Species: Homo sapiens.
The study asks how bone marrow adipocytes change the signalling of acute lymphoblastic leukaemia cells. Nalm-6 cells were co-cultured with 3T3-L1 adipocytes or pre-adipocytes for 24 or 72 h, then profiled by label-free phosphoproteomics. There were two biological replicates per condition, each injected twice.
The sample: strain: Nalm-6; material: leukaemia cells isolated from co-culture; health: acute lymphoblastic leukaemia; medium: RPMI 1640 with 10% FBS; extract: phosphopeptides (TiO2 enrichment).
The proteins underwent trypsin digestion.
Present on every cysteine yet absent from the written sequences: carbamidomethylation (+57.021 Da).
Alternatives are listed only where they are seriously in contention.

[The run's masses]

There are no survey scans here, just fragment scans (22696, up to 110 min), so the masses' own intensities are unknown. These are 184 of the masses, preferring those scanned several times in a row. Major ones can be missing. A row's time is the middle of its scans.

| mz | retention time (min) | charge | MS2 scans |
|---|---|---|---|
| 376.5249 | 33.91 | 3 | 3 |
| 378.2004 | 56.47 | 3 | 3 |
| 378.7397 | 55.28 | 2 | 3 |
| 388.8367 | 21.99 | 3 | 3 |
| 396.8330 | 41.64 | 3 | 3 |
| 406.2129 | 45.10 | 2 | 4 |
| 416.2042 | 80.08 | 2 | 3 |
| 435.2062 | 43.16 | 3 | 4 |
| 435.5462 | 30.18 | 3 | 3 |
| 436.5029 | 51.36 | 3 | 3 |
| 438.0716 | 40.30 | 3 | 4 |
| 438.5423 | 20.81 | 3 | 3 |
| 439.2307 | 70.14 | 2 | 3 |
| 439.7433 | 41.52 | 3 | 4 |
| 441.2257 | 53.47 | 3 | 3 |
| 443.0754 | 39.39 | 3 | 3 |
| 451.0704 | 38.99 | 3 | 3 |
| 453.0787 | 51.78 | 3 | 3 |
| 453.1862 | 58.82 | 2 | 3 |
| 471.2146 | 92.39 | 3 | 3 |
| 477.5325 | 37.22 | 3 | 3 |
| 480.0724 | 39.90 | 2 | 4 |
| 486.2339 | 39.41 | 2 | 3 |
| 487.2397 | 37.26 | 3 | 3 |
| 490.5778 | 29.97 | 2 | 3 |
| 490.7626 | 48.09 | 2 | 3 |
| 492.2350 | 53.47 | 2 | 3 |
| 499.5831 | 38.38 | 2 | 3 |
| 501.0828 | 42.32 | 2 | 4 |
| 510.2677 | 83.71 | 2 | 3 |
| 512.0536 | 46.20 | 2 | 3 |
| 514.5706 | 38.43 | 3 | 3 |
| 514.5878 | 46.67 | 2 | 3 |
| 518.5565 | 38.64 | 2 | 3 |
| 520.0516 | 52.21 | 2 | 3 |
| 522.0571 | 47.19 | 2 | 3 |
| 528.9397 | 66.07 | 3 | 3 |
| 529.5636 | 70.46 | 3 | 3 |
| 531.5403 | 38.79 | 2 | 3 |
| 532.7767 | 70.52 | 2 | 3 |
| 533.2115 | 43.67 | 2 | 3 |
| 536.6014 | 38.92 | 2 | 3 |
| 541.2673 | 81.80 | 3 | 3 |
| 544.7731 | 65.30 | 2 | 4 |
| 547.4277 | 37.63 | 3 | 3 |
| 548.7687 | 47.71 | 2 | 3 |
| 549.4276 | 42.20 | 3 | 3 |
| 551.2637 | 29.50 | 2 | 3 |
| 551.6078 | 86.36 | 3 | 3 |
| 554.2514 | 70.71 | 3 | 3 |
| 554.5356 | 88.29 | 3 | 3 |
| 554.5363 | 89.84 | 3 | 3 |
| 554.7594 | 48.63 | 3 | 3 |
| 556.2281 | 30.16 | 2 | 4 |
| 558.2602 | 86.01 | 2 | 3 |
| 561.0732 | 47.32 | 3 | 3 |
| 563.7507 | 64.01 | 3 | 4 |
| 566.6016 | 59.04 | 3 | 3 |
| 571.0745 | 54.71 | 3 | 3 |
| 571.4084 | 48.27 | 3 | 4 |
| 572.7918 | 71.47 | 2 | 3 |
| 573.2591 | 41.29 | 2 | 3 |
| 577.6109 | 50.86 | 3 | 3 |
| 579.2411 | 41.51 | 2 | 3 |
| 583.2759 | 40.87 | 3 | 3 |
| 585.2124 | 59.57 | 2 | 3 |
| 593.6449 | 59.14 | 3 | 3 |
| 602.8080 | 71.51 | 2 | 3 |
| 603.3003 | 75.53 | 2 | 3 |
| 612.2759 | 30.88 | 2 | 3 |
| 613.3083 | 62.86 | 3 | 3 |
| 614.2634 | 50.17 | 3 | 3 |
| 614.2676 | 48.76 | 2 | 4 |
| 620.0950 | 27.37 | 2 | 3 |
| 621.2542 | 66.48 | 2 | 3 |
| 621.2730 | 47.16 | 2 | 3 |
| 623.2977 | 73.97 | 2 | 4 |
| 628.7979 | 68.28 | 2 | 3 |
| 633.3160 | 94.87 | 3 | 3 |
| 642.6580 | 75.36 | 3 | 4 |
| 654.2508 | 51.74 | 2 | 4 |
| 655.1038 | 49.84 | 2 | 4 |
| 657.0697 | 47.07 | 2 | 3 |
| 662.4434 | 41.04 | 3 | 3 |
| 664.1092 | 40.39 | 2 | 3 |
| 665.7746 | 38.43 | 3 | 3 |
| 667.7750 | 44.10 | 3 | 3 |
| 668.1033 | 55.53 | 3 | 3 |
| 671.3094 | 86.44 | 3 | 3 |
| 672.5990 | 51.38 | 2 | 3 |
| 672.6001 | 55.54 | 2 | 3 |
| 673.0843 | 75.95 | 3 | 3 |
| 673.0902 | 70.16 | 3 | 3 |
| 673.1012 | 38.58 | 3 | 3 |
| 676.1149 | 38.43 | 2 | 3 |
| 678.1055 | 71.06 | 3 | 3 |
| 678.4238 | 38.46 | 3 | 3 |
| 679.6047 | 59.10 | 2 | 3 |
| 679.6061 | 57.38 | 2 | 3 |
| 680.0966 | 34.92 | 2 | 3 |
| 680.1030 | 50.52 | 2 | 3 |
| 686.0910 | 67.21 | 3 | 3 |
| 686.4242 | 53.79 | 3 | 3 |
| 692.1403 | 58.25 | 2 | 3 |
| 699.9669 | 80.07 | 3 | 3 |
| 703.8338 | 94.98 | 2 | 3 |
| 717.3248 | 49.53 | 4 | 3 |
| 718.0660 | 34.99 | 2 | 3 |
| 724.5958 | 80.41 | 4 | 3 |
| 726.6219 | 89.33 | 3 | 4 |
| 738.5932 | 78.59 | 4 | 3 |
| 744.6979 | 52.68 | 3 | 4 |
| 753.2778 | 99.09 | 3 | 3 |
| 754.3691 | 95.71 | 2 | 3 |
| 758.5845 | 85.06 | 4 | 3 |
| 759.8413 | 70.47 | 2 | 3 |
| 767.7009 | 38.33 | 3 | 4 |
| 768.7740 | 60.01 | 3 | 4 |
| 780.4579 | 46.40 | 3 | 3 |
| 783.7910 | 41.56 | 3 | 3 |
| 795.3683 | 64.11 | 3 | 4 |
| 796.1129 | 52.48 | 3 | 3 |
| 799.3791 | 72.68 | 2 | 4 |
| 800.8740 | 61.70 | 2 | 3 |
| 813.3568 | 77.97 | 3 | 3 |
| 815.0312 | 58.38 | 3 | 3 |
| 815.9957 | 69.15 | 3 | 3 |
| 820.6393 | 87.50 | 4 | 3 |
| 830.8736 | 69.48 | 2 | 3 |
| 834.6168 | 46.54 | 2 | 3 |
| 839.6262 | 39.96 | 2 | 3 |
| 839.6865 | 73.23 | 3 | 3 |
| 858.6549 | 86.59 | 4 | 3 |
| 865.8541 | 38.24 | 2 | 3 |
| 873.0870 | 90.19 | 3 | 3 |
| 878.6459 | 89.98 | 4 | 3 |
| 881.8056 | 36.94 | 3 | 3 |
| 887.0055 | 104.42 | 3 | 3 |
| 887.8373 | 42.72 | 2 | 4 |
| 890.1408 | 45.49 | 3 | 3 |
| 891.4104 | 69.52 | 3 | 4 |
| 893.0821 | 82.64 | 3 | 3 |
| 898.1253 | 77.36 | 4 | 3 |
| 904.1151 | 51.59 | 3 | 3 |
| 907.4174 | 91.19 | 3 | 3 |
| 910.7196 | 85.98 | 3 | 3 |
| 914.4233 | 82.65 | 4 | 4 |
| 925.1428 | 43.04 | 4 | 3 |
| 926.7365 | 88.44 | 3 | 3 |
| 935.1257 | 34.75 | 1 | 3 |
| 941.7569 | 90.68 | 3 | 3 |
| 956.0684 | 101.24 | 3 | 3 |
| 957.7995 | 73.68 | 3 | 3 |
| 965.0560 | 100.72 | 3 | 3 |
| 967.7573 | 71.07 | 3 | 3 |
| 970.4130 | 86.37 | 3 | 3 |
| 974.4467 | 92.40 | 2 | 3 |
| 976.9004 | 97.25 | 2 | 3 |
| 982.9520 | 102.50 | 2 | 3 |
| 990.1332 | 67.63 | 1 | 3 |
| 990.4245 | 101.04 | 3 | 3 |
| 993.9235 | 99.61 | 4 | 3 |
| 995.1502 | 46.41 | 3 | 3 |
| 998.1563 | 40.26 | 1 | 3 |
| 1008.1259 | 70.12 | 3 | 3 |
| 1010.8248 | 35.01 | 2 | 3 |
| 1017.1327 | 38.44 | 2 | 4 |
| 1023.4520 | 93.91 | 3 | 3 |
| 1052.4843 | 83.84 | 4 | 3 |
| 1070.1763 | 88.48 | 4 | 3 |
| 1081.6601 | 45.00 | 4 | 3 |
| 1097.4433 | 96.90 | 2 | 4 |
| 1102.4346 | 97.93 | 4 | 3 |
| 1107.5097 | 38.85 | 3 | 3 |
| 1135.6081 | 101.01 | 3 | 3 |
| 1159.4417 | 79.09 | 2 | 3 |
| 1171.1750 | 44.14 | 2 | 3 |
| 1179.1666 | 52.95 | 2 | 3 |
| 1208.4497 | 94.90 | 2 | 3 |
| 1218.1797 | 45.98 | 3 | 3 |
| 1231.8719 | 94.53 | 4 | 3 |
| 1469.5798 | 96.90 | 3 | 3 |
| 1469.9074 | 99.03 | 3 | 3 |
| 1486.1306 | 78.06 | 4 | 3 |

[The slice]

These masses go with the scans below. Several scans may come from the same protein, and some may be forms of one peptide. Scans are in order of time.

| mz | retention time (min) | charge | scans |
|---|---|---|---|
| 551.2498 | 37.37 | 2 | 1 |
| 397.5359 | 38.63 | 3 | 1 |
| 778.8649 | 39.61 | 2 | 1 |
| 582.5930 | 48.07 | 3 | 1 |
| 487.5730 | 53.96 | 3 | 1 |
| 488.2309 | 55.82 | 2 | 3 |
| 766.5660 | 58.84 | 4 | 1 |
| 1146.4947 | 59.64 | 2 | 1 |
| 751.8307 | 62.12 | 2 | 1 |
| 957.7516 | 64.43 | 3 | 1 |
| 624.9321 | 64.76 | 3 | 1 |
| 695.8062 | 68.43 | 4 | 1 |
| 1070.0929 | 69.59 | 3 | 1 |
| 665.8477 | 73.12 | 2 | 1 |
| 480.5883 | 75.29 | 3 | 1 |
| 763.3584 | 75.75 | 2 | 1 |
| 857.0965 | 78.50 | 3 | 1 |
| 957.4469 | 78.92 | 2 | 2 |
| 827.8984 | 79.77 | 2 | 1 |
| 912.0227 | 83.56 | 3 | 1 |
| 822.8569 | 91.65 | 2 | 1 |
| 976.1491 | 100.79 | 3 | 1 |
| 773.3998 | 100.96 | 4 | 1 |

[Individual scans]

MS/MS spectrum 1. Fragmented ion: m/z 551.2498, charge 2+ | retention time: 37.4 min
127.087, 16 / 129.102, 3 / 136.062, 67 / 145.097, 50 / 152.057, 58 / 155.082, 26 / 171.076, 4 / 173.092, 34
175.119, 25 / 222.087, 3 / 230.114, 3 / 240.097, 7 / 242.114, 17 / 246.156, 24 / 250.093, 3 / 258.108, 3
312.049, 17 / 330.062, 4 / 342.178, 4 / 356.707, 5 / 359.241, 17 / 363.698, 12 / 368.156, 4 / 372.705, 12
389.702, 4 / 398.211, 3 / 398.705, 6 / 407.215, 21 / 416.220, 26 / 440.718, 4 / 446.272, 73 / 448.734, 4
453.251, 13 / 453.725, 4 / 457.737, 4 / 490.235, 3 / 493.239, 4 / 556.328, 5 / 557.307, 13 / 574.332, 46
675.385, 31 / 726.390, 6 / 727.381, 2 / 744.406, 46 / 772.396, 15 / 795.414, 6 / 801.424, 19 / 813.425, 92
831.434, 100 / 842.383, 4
Shortlist:
1. ATSS[+79.9663]TQSLAR - almost certain
Protein: Nuclear mitotic apparatus protein 1 (NUMA1, Q14980)
Identified fragments:
175.119  y1
246.156  y2
359.241  y3
446.272  y4
574.332  y5
675.385  y6
842.383  y7
173.092  b2
557.307  y5-NH3
744.406  y7-H3PO4
372.705  y7-H3PO4^2
831.434  y8-H3PO4
416.220  y8-H3PO4^2
155.082  b2-H2O
242.114  b3-H2O
145.097  a2
230.114  int. TQ

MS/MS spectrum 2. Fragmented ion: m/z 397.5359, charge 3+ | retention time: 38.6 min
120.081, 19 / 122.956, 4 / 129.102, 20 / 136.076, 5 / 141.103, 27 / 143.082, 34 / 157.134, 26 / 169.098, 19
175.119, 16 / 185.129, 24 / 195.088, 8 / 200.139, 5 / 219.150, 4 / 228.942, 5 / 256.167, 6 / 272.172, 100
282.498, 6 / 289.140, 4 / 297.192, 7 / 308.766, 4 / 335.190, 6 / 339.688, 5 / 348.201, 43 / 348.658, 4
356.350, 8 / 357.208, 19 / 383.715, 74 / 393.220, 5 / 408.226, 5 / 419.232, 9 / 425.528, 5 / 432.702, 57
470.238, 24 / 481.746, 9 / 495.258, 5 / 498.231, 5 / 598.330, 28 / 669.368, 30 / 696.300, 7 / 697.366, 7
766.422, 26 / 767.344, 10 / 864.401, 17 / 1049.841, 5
Shortlist:
1. AALAPAKES[+79.9663]PR - almost certain
Protein: Treacle protein (TCOF1, Q13428)
Identified fragments:
175.119  y1
272.172  y2
348.658  y5^2
767.344  y6
864.401  y7
432.702  y7^2
143.082  b2
256.167  b3
470.238  y4-H3PO4
598.330  y5-H3PO4
669.368  y6-H3PO4
335.190  y6-H3PO4^2
766.422  y7-H3PO4
383.715  y7-H3PO4^2
419.232  y8-H3PO4^2
141.103  int. AP-CO
157.134  int. AL-CO
169.098  int. AP
185.129  int. AL
200.139  int. AK
297.192  int. PAK

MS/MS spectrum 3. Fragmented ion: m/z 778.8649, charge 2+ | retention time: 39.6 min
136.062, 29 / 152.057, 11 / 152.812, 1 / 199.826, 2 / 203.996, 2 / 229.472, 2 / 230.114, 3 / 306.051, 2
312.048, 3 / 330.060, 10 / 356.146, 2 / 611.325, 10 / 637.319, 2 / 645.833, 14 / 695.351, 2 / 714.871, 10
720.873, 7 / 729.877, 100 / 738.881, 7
Shortlist: none found

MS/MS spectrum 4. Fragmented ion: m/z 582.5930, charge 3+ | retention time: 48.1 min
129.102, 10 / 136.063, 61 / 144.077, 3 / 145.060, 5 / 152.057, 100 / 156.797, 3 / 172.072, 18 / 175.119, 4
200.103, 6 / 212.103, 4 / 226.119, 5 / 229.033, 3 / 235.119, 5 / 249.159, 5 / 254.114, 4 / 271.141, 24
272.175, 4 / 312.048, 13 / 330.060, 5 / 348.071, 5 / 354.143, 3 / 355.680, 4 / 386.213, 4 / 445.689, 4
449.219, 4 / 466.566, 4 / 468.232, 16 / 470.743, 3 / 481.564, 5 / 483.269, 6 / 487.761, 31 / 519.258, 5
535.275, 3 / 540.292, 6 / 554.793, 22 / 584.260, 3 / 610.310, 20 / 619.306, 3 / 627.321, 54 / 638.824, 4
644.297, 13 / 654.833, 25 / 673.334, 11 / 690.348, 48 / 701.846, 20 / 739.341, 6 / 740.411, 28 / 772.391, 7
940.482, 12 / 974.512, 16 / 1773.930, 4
Shortlist:
1. SGTGS[+79.9663]GGSTPHISGPGPGR - almost certain
Protein: BCL11 transcription factor A (BCL11A, Q9H165)
Identified fragments:
175.119  y1
386.213  y4
483.269  y5
540.292  y6
627.321  y7
740.411  y8
974.512  y10
487.761  y10^2
610.310  y13^2
638.824  y14^2
145.060  b2
673.334  y15-H3PO4^2
701.846  y16-H3PO4^2
212.103  int. GPG

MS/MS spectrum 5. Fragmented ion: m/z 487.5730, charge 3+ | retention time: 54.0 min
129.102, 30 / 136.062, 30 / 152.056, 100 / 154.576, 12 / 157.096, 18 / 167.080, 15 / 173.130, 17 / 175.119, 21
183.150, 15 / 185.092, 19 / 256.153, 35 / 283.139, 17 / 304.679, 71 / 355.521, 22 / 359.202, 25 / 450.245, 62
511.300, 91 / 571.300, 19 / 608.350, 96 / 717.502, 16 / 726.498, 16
Shortlist:
1. SPS[+79.9663]PLPGHPPAPAR - about even
2. S[+79.9663]PSPLPGHPPAPAR - less likely
The fragments leave the site open.
Protein: Microtubule-associated serine/threonine-protein kinase 3 (MAST3, O60307)
Identified fragments for the leading candidate:
175.119  y1
511.300  y5
256.153  y5^2
608.350  y6
304.679  y6^2
450.245  y9^2
185.092  b2
167.080  b2-H2O
157.096  a2

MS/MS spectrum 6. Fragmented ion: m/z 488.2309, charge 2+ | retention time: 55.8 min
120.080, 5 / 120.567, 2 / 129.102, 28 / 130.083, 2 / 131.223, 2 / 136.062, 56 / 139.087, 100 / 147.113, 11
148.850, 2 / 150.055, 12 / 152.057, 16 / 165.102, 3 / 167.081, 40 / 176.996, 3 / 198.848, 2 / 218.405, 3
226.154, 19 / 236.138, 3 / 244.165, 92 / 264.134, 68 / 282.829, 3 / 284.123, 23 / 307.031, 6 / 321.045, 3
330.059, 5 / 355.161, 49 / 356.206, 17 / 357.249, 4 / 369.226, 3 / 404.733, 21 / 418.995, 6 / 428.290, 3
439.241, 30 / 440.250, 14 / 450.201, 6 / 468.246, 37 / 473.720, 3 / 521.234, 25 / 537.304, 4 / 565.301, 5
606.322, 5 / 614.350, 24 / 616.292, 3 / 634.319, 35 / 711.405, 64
Shortlist:
1. S[+79.9663]PPADAIPK - almost certain
Protein: Regulator of chromosome condensation (RCC1, P18754)
Identified fragments:
147.113  y1
244.165  y2
357.249  y3
428.290  y4
614.350  y6
711.405  y7
356.206  y7^2
404.733  y8^2
129.102  y1-H2O
226.154  y2-H2O
167.081  b2-H3PO4
264.134  b3-H3PO4
450.201  b5-H3PO4
521.234  b6-H3PO4
634.319  b7-H3PO4
439.241  prec-H3PO4^2
284.123  int. PAD
355.161  int. PADA
468.246  int. PADAI
565.301  int. PPADAI

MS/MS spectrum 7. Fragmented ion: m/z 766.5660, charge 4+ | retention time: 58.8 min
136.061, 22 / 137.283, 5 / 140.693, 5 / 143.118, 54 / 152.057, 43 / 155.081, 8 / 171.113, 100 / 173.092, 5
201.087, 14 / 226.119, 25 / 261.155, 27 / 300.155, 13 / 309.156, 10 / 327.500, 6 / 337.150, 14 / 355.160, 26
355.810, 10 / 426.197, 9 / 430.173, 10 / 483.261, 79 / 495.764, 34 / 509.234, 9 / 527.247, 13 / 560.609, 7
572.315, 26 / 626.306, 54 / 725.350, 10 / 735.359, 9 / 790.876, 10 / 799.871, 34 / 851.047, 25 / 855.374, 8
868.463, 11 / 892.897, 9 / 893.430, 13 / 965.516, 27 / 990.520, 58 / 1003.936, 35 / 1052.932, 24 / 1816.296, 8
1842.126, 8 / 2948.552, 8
Shortlist:
1. VAEPGAEATS[+79.9663]STGEES[+79.9663]GSEHPPAVPMHNK - less likely
2. VAEPGAEATSS[+79.9663]TGEES[+79.9663]GSEHPPAVPMHNK - less likely
3. VAEPGAEATS[+79.9663]STGEESGS[+79.9663]EHPPAVPMHNK - less likely
4. VAEPGAEATSS[+79.9663]TGEESGS[+79.9663]EHPPAVPMHNK - less likely
The fragments leave the site open.
Protein: Ribosomal RNA processing protein 1 homolog B (RRP1B, Q14684), if the peptide is right
Identified fragments for the leading candidate:
261.155  y2
626.306  y5
990.520  y9
495.764  y9^2
171.113  b2
300.155  b3
725.350  b8
735.359  y14-H3PO4^2
799.871  y15-H3PO4^2
892.897  y17-H3PO4^2
143.118  a2
155.081  int. PG
173.092  int. AT
201.087  int. AE
226.119  int. PGA
355.160  int. AEPG
426.197  int. PGAEA
527.247  int. PGAEAT

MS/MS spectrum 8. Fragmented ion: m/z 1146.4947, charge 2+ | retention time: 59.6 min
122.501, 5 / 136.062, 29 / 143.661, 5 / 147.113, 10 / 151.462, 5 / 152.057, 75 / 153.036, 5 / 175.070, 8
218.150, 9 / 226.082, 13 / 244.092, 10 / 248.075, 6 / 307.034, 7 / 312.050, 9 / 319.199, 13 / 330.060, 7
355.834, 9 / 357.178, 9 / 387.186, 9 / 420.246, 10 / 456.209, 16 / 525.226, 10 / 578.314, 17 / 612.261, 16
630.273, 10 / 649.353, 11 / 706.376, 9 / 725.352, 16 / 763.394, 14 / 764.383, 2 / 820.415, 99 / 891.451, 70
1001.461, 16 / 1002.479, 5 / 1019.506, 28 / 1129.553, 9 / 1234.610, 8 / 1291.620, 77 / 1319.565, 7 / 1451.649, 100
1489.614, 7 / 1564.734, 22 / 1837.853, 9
Shortlist:
1. SSS[+79.9663]ISGEICGSQQAGGGAGTTTAK - about even
2. SSSIS[+79.9663]GEICGSQQAGGGAGTTTAK - less likely
3. SS[+79.9663]SISGEICGSQQAGGGAGTTTAK - less likely
4. S[+79.9663]SSISGEICGSQQAGGGAGTTTAK - less likely
The fragments leave the site open.
Protein: Regulating synaptic membrane exocytosis protein 3 (RIMS3, Q9UJD0)
Identified fragments for the leading candidate:
147.113  y1
218.150  y2
319.199  y3
420.246  y4
578.314  y6
649.353  y7
706.376  y8
763.394  y9
820.415  y10
891.451  y11
1019.506  y12
1234.610  y14
1291.620  y15
1451.649  y16
1564.734  y17
1837.853  y20
175.070  b2
1002.479  y12-NH3
1129.553  y13-H2O
244.092  b3-H3PO4
357.178  b4-H3PO4
630.273  b7-H3PO4
387.186  int. ISGE

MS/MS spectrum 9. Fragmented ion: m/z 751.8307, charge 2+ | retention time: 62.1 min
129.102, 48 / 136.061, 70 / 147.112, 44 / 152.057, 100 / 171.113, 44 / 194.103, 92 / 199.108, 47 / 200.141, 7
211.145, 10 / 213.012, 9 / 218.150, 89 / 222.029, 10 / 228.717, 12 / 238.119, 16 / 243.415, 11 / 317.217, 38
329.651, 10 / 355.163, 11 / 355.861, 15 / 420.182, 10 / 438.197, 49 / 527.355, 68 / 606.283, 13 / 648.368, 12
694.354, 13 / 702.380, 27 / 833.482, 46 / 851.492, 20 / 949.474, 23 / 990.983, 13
Shortlist:
1. TPTSS[+79.9663]PASS[+79.9663]PLVAK - less likely
2. TPTS[+79.9663]SPASS[+79.9663]PLVAK - less likely
3. TPT[+79.9663]SSPASS[+79.9663]PLVAK - less likely
4. T[+79.9663]PTSSPASS[+79.9663]PLVAK - less likely
The fragments leave the site open.
Protein: Ribosomal RNA processing protein 1 homolog B (RRP1B, Q14684)
Identified fragments for the leading candidate:
147.112  y1
218.150  y2
317.217  y3
527.355  y5
694.354  y6
949.474  y9
199.108  b2
129.102  y1-H2O
200.141  y2-H2O
851.492  y9-H3PO4
171.113  a2

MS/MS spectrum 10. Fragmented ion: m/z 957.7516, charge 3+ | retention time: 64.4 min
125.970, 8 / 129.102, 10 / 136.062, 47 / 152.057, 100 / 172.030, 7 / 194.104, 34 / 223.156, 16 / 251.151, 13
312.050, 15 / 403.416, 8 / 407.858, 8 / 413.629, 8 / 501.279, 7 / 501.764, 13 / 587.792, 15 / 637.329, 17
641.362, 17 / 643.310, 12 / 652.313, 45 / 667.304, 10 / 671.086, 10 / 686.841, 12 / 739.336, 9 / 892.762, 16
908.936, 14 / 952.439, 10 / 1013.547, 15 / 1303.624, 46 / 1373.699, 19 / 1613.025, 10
Shortlist: none found

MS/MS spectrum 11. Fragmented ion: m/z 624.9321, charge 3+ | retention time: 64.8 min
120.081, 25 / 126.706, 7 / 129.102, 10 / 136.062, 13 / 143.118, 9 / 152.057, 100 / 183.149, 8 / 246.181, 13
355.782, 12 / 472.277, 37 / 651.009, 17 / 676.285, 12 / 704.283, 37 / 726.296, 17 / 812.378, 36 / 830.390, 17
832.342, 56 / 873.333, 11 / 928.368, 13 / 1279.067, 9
Shortlist:
1. M[+15.9949]HGGTGFAGIDSSS[+79.9663]PEVK - about even
2. M[+15.9949]HGGTGFAGIDSS[+79.9663]SPEVK - less likely
3. M[+15.9949]HGGTGFAGIDS[+79.9663]SSPEVK - less likely
The fragments leave the site open.
Protein: Poly(rC)-binding protein 1 (PCBP1, Q15365)
Identified fragments for the leading candidate:
246.181  y2
472.277  y4
928.368  y8
704.283  b7
832.342  b9
129.102  y1-H2O
830.390  y8-H3PO4
676.285  a7
120.081  imm F

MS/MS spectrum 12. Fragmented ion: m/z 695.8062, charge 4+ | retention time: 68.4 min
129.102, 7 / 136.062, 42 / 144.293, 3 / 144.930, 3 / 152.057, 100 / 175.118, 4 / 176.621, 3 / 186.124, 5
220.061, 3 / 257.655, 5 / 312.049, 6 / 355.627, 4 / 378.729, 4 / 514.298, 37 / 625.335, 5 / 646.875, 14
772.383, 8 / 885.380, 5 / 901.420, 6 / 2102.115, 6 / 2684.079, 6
Shortlist:
1. VS[+79.9663]MGKPDPLRDSGTDDQEEEPLER - less likely
2. VSMGKPDPLRDS[+79.9663]GTDDQEEEPLER - less likely
3. VSMGKPDPLRDSGT[+79.9663]DDQEEEPLER - less likely
The fragments leave the site open.
Protein: Ribonuclease H2 subunit C (RNASEH2C, Q8TDP1), if the peptide is right
Identified fragments for the leading candidate:
175.118  y1
514.298  y4
257.655  y4^2
772.383  y6
901.420  y7
625.335  y5-H2O

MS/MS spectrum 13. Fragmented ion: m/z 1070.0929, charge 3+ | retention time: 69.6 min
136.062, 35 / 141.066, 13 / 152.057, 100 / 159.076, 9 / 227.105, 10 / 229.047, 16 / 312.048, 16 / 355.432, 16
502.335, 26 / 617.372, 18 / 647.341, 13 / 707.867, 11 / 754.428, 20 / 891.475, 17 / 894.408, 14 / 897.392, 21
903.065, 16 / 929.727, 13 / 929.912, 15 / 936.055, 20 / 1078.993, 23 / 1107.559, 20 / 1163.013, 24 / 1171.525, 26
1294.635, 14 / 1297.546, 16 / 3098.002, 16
Shortlist:
1. GTEPS[+79.9663]TDGETS[+79.9663]EAESNYSVSEHHDTILR - less likely
2. GTEPS[+79.9663]TDGETSEAES[+79.9663]NYSVSEHHDTILR - less likely
3. GTEPS[+79.9663]TDGET[+79.9663]SEAESNYSVSEHHDTILR - less likely
4. GTEPST[+79.9663]DGETS[+79.9663]EAESNYSVSEHHDTILR - less likely
The fragments leave the site open.
Protein: Deoxynucleotidyltransferase terminal-interacting protein 2 (DNTTIP2, Q5QJE6), if the peptide is right
Identified fragments for the leading candidate:
502.335  y4
617.372  y5
754.428  y6
891.475  y7
1107.559  y9
647.341  y11^2
159.076  b2
1078.993  y19-H3PO4^2
141.066  b2-H2O

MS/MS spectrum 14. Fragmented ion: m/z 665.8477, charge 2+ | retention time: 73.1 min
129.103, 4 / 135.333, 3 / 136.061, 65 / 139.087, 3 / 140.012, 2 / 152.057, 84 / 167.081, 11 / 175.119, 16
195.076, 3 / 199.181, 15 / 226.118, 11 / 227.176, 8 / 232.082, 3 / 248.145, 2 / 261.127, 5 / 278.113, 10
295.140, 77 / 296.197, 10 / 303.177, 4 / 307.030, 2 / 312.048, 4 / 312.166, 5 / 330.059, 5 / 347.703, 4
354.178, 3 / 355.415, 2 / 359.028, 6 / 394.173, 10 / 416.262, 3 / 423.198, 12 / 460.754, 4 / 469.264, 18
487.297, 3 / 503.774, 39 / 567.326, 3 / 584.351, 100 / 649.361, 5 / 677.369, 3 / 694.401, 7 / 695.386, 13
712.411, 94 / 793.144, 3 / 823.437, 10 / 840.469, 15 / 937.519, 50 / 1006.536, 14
Shortlist:
1. LLS[+79.9663]PQQPALQR - almost certain
Protein: Myocyte-specific enhancer factor 2D (MEF2D, Q14814)
Identified fragments:
175.119  y1
303.177  y2
416.262  y3
487.297  y4
584.351  y5
712.411  y6
840.469  y7
937.519  y8
469.264  y8^2
227.176  b2
394.173  b3
567.326  y5-NH3
695.386  y6-NH3
823.437  y7-NH3
460.754  y8-NH3^2
1006.536  y9-H3PO4
503.774  y9-H3PO4^2
296.197  b3-H3PO4
649.361  b6-H3PO4
199.181  a2
226.118  int. PQ
354.178  int. PQQ

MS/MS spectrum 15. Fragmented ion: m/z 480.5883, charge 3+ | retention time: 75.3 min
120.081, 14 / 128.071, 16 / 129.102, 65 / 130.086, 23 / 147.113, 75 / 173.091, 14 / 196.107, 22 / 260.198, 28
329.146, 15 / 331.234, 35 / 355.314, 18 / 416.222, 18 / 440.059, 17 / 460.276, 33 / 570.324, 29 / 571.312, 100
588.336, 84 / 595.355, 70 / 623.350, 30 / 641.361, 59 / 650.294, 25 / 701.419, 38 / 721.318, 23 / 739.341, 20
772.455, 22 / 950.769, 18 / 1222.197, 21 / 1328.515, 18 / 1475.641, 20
Shortlist:
1. KIS[+79.9663]GTTALQEALK - more likely than not
2. KISGT[+79.9663]TALQEALK - less likely
The fragments leave the site open.
Protein: CAP-Gly domain-containing linker protein 1 (CLIP1, P30622) (or a close relative)
Identified fragments for the leading candidate:
147.113  y1
260.198  y2
331.234  y3
460.276  y4
588.336  y5
701.419  y6
772.455  y7
739.341  b7
129.102  y1-H2O
130.086  y1-NH3
571.312  y5-NH3
570.324  b6-H3PO4
650.294  b6-H2O
641.361  b7-H3PO4
173.091  int. TA
329.146  int. QEA

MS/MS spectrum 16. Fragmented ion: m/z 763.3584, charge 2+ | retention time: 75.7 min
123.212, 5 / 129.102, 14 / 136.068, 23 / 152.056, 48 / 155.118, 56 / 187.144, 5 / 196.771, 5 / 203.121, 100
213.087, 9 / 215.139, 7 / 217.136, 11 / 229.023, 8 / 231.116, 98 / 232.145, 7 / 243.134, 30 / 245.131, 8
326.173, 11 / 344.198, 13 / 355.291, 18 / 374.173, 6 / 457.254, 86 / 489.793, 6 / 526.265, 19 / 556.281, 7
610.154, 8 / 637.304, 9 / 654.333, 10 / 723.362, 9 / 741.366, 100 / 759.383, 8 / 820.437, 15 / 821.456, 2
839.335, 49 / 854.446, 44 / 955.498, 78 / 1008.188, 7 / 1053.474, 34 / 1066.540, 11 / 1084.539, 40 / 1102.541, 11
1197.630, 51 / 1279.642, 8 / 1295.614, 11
Shortlist:
1. VMLETLSQS[+79.9663]PQGR - almost certain
Protein: Poly(rC)-binding protein 1 (PCBP1, Q15365)
Identified fragments:
232.145  y2
457.254  y4
839.335  y7
1053.474  y9
1295.614  y11
231.116  b2
344.198  b3
526.265  y5-H3PO4
654.333  y6-H3PO4
741.366  y7-H3PO4
854.446  y8-H3PO4
955.498  y9-H3PO4
1084.539  y10-H3PO4
1197.630  y11-H3PO4
556.281  b5-H2O
203.121  a2
187.144  int. TL-CO
215.139  int. TL
217.136  int. ML-CO
243.134  int. LE
245.131  int. ML
374.173  int. MLE

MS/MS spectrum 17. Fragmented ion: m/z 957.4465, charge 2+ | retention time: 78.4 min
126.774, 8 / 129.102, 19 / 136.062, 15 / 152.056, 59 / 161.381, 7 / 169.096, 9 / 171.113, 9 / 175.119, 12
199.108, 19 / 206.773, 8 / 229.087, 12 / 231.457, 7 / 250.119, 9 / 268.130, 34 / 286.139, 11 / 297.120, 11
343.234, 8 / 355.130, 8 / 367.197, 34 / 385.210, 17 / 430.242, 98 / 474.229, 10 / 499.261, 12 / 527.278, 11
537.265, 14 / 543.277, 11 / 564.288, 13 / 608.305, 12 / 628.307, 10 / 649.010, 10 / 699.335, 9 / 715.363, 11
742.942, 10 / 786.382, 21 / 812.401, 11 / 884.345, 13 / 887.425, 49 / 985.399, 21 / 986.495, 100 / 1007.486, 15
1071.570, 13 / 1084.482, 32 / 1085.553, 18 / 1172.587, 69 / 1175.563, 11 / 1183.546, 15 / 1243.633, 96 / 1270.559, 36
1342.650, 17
Shortlist:
1. STPTSVASVVTSAES[+79.9663]PASR - almost certain
Protein: Transcriptional repressor p66-alpha (GATAD2A, Q86YP4)
Identified fragments:
175.119  y1
430.242  y4
884.345  y8
985.399  y9
1084.482  y10
1183.546  y11
1270.559  y12
286.139  b3
499.261  y5-H3PO4
628.307  y6-H3PO4
699.335  y7-H3PO4
786.382  y8-H3PO4
887.425  y9-H3PO4
986.495  y10-H3PO4
1085.553  y11-H3PO4
543.277  y11-H3PO4^2
1172.587  y12-H3PO4
1243.633  y13-H3PO4
715.363  y15-H3PO4^2
268.130  b3-H2O
812.401  b9-H2O
169.096  int. PA
171.113  int. VA
199.108  int. TP
385.210  int. PTSV

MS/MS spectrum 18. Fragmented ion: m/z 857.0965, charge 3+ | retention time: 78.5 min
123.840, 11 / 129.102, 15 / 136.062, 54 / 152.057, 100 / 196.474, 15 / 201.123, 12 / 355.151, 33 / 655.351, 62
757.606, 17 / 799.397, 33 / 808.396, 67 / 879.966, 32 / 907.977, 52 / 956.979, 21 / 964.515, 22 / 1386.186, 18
Shortlist:
1. TVQSQIGPPLTDS[+79.9663]RPLGSPPNATR - less likely
2. TVQSQIGPPLT[+79.9663]DSRPLGSPPNATR - less likely
3. TVQSQIGPPLTDSRPLGS[+79.9663]PPNATR - less likely
The fragments leave the site open.
Protein: PHD finger protein 12 (PHF12, Q96QT6), if the peptide is right
Identified fragments for the leading candidate:
655.351  y6
799.397  y8
956.979  y18^2
201.123  b2
907.977  y18-H3PO4^2
964.515  y19-H3PO4^2

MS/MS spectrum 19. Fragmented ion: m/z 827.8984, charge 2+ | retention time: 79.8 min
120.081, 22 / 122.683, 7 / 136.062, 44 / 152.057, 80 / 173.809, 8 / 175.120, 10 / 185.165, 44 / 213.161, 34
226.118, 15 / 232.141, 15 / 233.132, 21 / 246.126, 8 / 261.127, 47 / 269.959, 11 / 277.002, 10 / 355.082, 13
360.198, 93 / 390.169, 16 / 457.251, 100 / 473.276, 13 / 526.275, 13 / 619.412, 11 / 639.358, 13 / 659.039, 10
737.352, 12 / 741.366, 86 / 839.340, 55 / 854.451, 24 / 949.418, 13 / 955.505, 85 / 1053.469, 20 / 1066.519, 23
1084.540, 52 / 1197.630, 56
Against scan 16, this peptide measures about 129.08 Da heavier. Recurring here: that scan's y2, y4, y7 and y9. Moved by the same mass: scan 16's b2 to 360.198 (b3 here), b3 to 473.276 (b4 here).
Shortlist:
1. LVM[+15.9949]LETLSQS[+79.9663]PQGR - almost certain
Protein: Poly(rC)-binding protein 1 (PCBP1, Q15365)
Identified fragments:
175.120  y1
232.141  y2
457.251  y4
839.340  y7
1053.469  y9
213.161  b2
360.198  b3
473.276  b4
526.275  y5-H3PO4
741.366  y7-H3PO4
854.451  y8-H3PO4
955.505  y9-H3PO4
1084.540  y10-H3PO4
1197.630  b11-H3PO4
185.165  a2
226.118  int. PQ
233.132  int. M[+15.9949]L-CO
261.127  int. M[+15.9949]L
390.169  int. M[+15.9949]LE

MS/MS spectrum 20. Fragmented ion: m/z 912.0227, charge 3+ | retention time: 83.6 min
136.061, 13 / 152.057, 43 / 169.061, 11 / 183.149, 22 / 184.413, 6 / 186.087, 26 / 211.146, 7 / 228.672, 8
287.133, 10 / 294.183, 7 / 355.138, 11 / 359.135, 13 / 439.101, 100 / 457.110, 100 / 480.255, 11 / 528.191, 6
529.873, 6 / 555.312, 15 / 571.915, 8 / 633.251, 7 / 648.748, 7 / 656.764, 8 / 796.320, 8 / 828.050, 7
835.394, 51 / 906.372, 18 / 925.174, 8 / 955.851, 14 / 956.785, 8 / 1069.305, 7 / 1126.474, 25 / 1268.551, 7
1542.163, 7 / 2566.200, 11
Shortlist:
1. GQTPLT[+79.9663]EGSEDLDGHS[+79.9663]DPEESFAR - less likely
2. GQTPLTEGS[+79.9663]EDLDGHS[+79.9663]DPEESFAR - less likely
3. GQT[+79.9663]PLTEGSEDLDGHS[+79.9663]DPEESFAR - less likely
4. GQTPLT[+79.9663]EGS[+79.9663]EDLDGHSDPEESFAR - less likely
The fragments leave the site open.
Protein: Reticulophagy regulator 3 (RETREG3, Q86VR2), if the peptide is right
Identified fragments for the leading candidate:
480.255  y4
835.394  y7
186.087  b2
287.133  b3
955.851  y17-NH3^2
169.061  b2-NH3

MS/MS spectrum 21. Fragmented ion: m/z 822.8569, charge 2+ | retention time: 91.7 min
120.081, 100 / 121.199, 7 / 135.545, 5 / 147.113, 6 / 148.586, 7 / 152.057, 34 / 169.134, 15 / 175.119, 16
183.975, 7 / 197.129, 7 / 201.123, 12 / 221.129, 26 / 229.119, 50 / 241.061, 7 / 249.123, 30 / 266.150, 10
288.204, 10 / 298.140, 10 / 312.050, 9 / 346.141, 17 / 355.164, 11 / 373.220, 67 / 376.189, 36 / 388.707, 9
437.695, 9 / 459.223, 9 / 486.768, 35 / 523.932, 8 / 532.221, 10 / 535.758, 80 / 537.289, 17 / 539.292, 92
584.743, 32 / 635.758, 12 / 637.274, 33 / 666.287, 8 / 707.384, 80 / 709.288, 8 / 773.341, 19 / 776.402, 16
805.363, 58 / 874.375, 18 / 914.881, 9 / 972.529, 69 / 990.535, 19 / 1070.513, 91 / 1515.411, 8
Shortlist:
1. IDFTPVS[+79.9663]PAPS[+79.9663]PTR - almost certain
Protein: PABIR family member 2 (PABIR2, Q7Z309)
Identified fragments:
175.119  y1
373.220  y3
637.274  y5
805.363  y7
584.743  y10^2
229.119  b2
376.189  b3
539.292  y5-H3PO4
707.384  y7-H3PO4
874.375  y8-H3PO4
437.695  y8-H3PO4^2
1070.513  y10-H3PO4
535.758  y10-H3PO4^2
459.223  b4-H2O
201.123  a2
169.134  int. PV-CO
197.129  int. PV
221.129  int. FT-CO
249.123  int. FT
266.150  int. PAP
532.221  int. PVS[+79.9663]PA
120.081  imm F

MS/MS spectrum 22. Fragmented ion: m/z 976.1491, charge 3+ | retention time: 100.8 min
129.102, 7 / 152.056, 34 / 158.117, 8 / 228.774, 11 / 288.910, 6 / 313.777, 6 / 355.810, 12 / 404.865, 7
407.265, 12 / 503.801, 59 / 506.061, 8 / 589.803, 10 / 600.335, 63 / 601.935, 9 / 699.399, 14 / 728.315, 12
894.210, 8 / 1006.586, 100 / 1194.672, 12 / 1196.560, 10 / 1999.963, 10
Shortlist:
1. SPEEPSTPGTVVSS[+79.9663]PSISTPPIVPDIQK - less likely
2. SPEEPSTPGTVVSSPS[+79.9663]ISTPPIVPDIQK - less likely
3. SPEEPSTPGTVVS[+79.9663]SPSISTPPIVPDIQK - less likely
The fragments leave the site open.
Protein: Pre-mRNA cleavage complex 2 protein Pcf11 (PCF11, O94913), if the peptide is right
Identified fragments for the leading candidate:
600.335  y5
699.399  y6
1006.586  y9
503.801  y9^2
1194.672  y11
728.315  b7
129.102  y1-H2O
407.265  int. PPIV

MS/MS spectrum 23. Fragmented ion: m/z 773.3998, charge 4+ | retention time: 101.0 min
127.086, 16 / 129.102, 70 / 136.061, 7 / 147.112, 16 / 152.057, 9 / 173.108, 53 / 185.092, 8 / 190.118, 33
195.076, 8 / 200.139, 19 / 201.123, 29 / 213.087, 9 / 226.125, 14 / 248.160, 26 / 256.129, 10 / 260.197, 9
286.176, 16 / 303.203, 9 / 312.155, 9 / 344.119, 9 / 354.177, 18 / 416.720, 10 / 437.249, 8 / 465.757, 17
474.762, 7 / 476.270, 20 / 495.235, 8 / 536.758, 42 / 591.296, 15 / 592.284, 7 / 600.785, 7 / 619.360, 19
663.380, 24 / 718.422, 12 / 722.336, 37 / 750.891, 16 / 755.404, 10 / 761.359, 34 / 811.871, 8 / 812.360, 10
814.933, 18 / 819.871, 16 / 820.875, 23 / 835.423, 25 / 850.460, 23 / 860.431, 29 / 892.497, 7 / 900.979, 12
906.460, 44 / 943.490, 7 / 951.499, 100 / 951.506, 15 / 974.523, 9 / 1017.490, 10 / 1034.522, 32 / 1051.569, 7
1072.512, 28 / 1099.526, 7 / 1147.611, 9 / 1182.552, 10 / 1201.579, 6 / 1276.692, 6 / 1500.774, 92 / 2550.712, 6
Shortlist:
1. TS[+79.9663]PKPAVVETVTTAKPQQIQALMDEVTK - more likely than not
2. T[+79.9663]SPKPAVVETVTTAKPQQIQALMDEVTK - less likely
The fragments leave the site open.
Protein: Methionine--tRNA ligase, cytoplasmic (MARS1, P56192)
Identified fragments for the leading candidate:
147.112  y1
248.160  y2
476.270  y4
591.296  y5
722.336  y6
835.423  y7
906.460  y8
1034.522  y9
1147.611  y10
1500.774  y13
750.891  y13^2
814.933  y14^2
850.460  y15^2
900.979  y16^2
951.506  y17^2
1051.569  y19^2
761.359  b7
860.431  b8
495.235  b9^2
129.102  y1-H2O
1017.490  y9-NH3
663.380  b7-H3PO4
1072.512  b10-H2O
536.758  b10-H2O^2
200.139  int. AK
201.123  int. TV
354.177  int. PQQ

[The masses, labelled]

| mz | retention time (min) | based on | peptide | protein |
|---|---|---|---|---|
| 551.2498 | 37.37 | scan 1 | ATSS[+79.9663]TQSLAR | NUMA1 |
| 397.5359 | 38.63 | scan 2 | AALAPAKES[+79.9663]PR | TCOF1 |
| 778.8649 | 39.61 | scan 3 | unassigned | - |
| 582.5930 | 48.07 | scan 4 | SGTGS[+79.9663]GGSTPHISGPGPGR | BCL11A |
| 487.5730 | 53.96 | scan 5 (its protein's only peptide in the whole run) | SPS[+79.9663]PLPGHPPAPAR (site uncertain) | MAST3 (rests on one peptide) |
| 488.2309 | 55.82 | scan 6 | S[+79.9663]PPADAIPK | RCC1 |
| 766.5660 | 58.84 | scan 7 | VAEPGAEATS[+79.9663]STGEES[+79.9663]GSEHPPAVPMHNK (only a guess) | RRP1B, if the peptide is right |
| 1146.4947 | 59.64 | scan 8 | SSS[+79.9663]ISGEICGSQQAGGGAGTTTAK (site uncertain) | RIMS3 |
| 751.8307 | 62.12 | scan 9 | TPTSS[+79.9663]PASS[+79.9663]PLVAK (site uncertain) | RRP1B |
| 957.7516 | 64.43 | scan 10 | unassigned | - |
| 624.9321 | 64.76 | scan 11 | M[+15.9949]HGGTGFAGIDSSS[+79.9663]PEVK (site uncertain) | PCBP1 |
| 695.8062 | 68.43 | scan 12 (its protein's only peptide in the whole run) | VS[+79.9663]MGKPDPLRDSGTDDQEEEPLER (only a guess) | RNASEH2C, if the peptide is right (rests on one peptide) |
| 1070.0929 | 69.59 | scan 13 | GTEPS[+79.9663]TDGETS[+79.9663]EAESNYSVSEHHDTILR (only a guess) | DNTTIP2, if the peptide is right |
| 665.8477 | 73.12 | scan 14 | LLS[+79.9663]PQQPALQR | MEF2D |
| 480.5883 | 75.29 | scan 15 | KIS[+79.9663]GTTALQEALK (site uncertain) | CLIP1 (or a close relative) |
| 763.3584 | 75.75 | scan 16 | VMLETLSQS[+79.9663]PQGR | PCBP1 |
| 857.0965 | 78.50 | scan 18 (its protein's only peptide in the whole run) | TVQSQIGPPLTDS[+79.9663]RPLGSPPNATR (only a guess) | PHF12, if the peptide is right (rests on one peptide) |
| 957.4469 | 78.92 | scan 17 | STPTSVASVVTSAES[+79.9663]PASR | GATAD2A |
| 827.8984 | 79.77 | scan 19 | LVM[+15.9949]LETLSQS[+79.9663]PQGR | PCBP1 |
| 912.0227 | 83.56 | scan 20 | GQTPLT[+79.9663]EGSEDLDGHS[+79.9663]DPEESFAR (only a guess) | RETREG3, if the peptide is right |
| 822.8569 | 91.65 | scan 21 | IDFTPVS[+79.9663]PAPS[+79.9663]PTR | PABIR2 |
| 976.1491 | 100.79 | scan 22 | SPEEPSTPGTVVSS[+79.9663]PSISTPPIVPDIQK (only a guess) | PCF11, if the peptide is right |
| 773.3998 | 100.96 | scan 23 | TS[+79.9663]PKPAVVETVTTAKPQQIQALMDEVTK (site uncertain) | MARS1 |

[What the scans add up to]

- Scans 11, 16 and 19: 3 peptides of Poly(rC)-binding protein 1 (PCBP1, Q15365). These scans cover residues 164-177 and 251-268 of its 356 residues.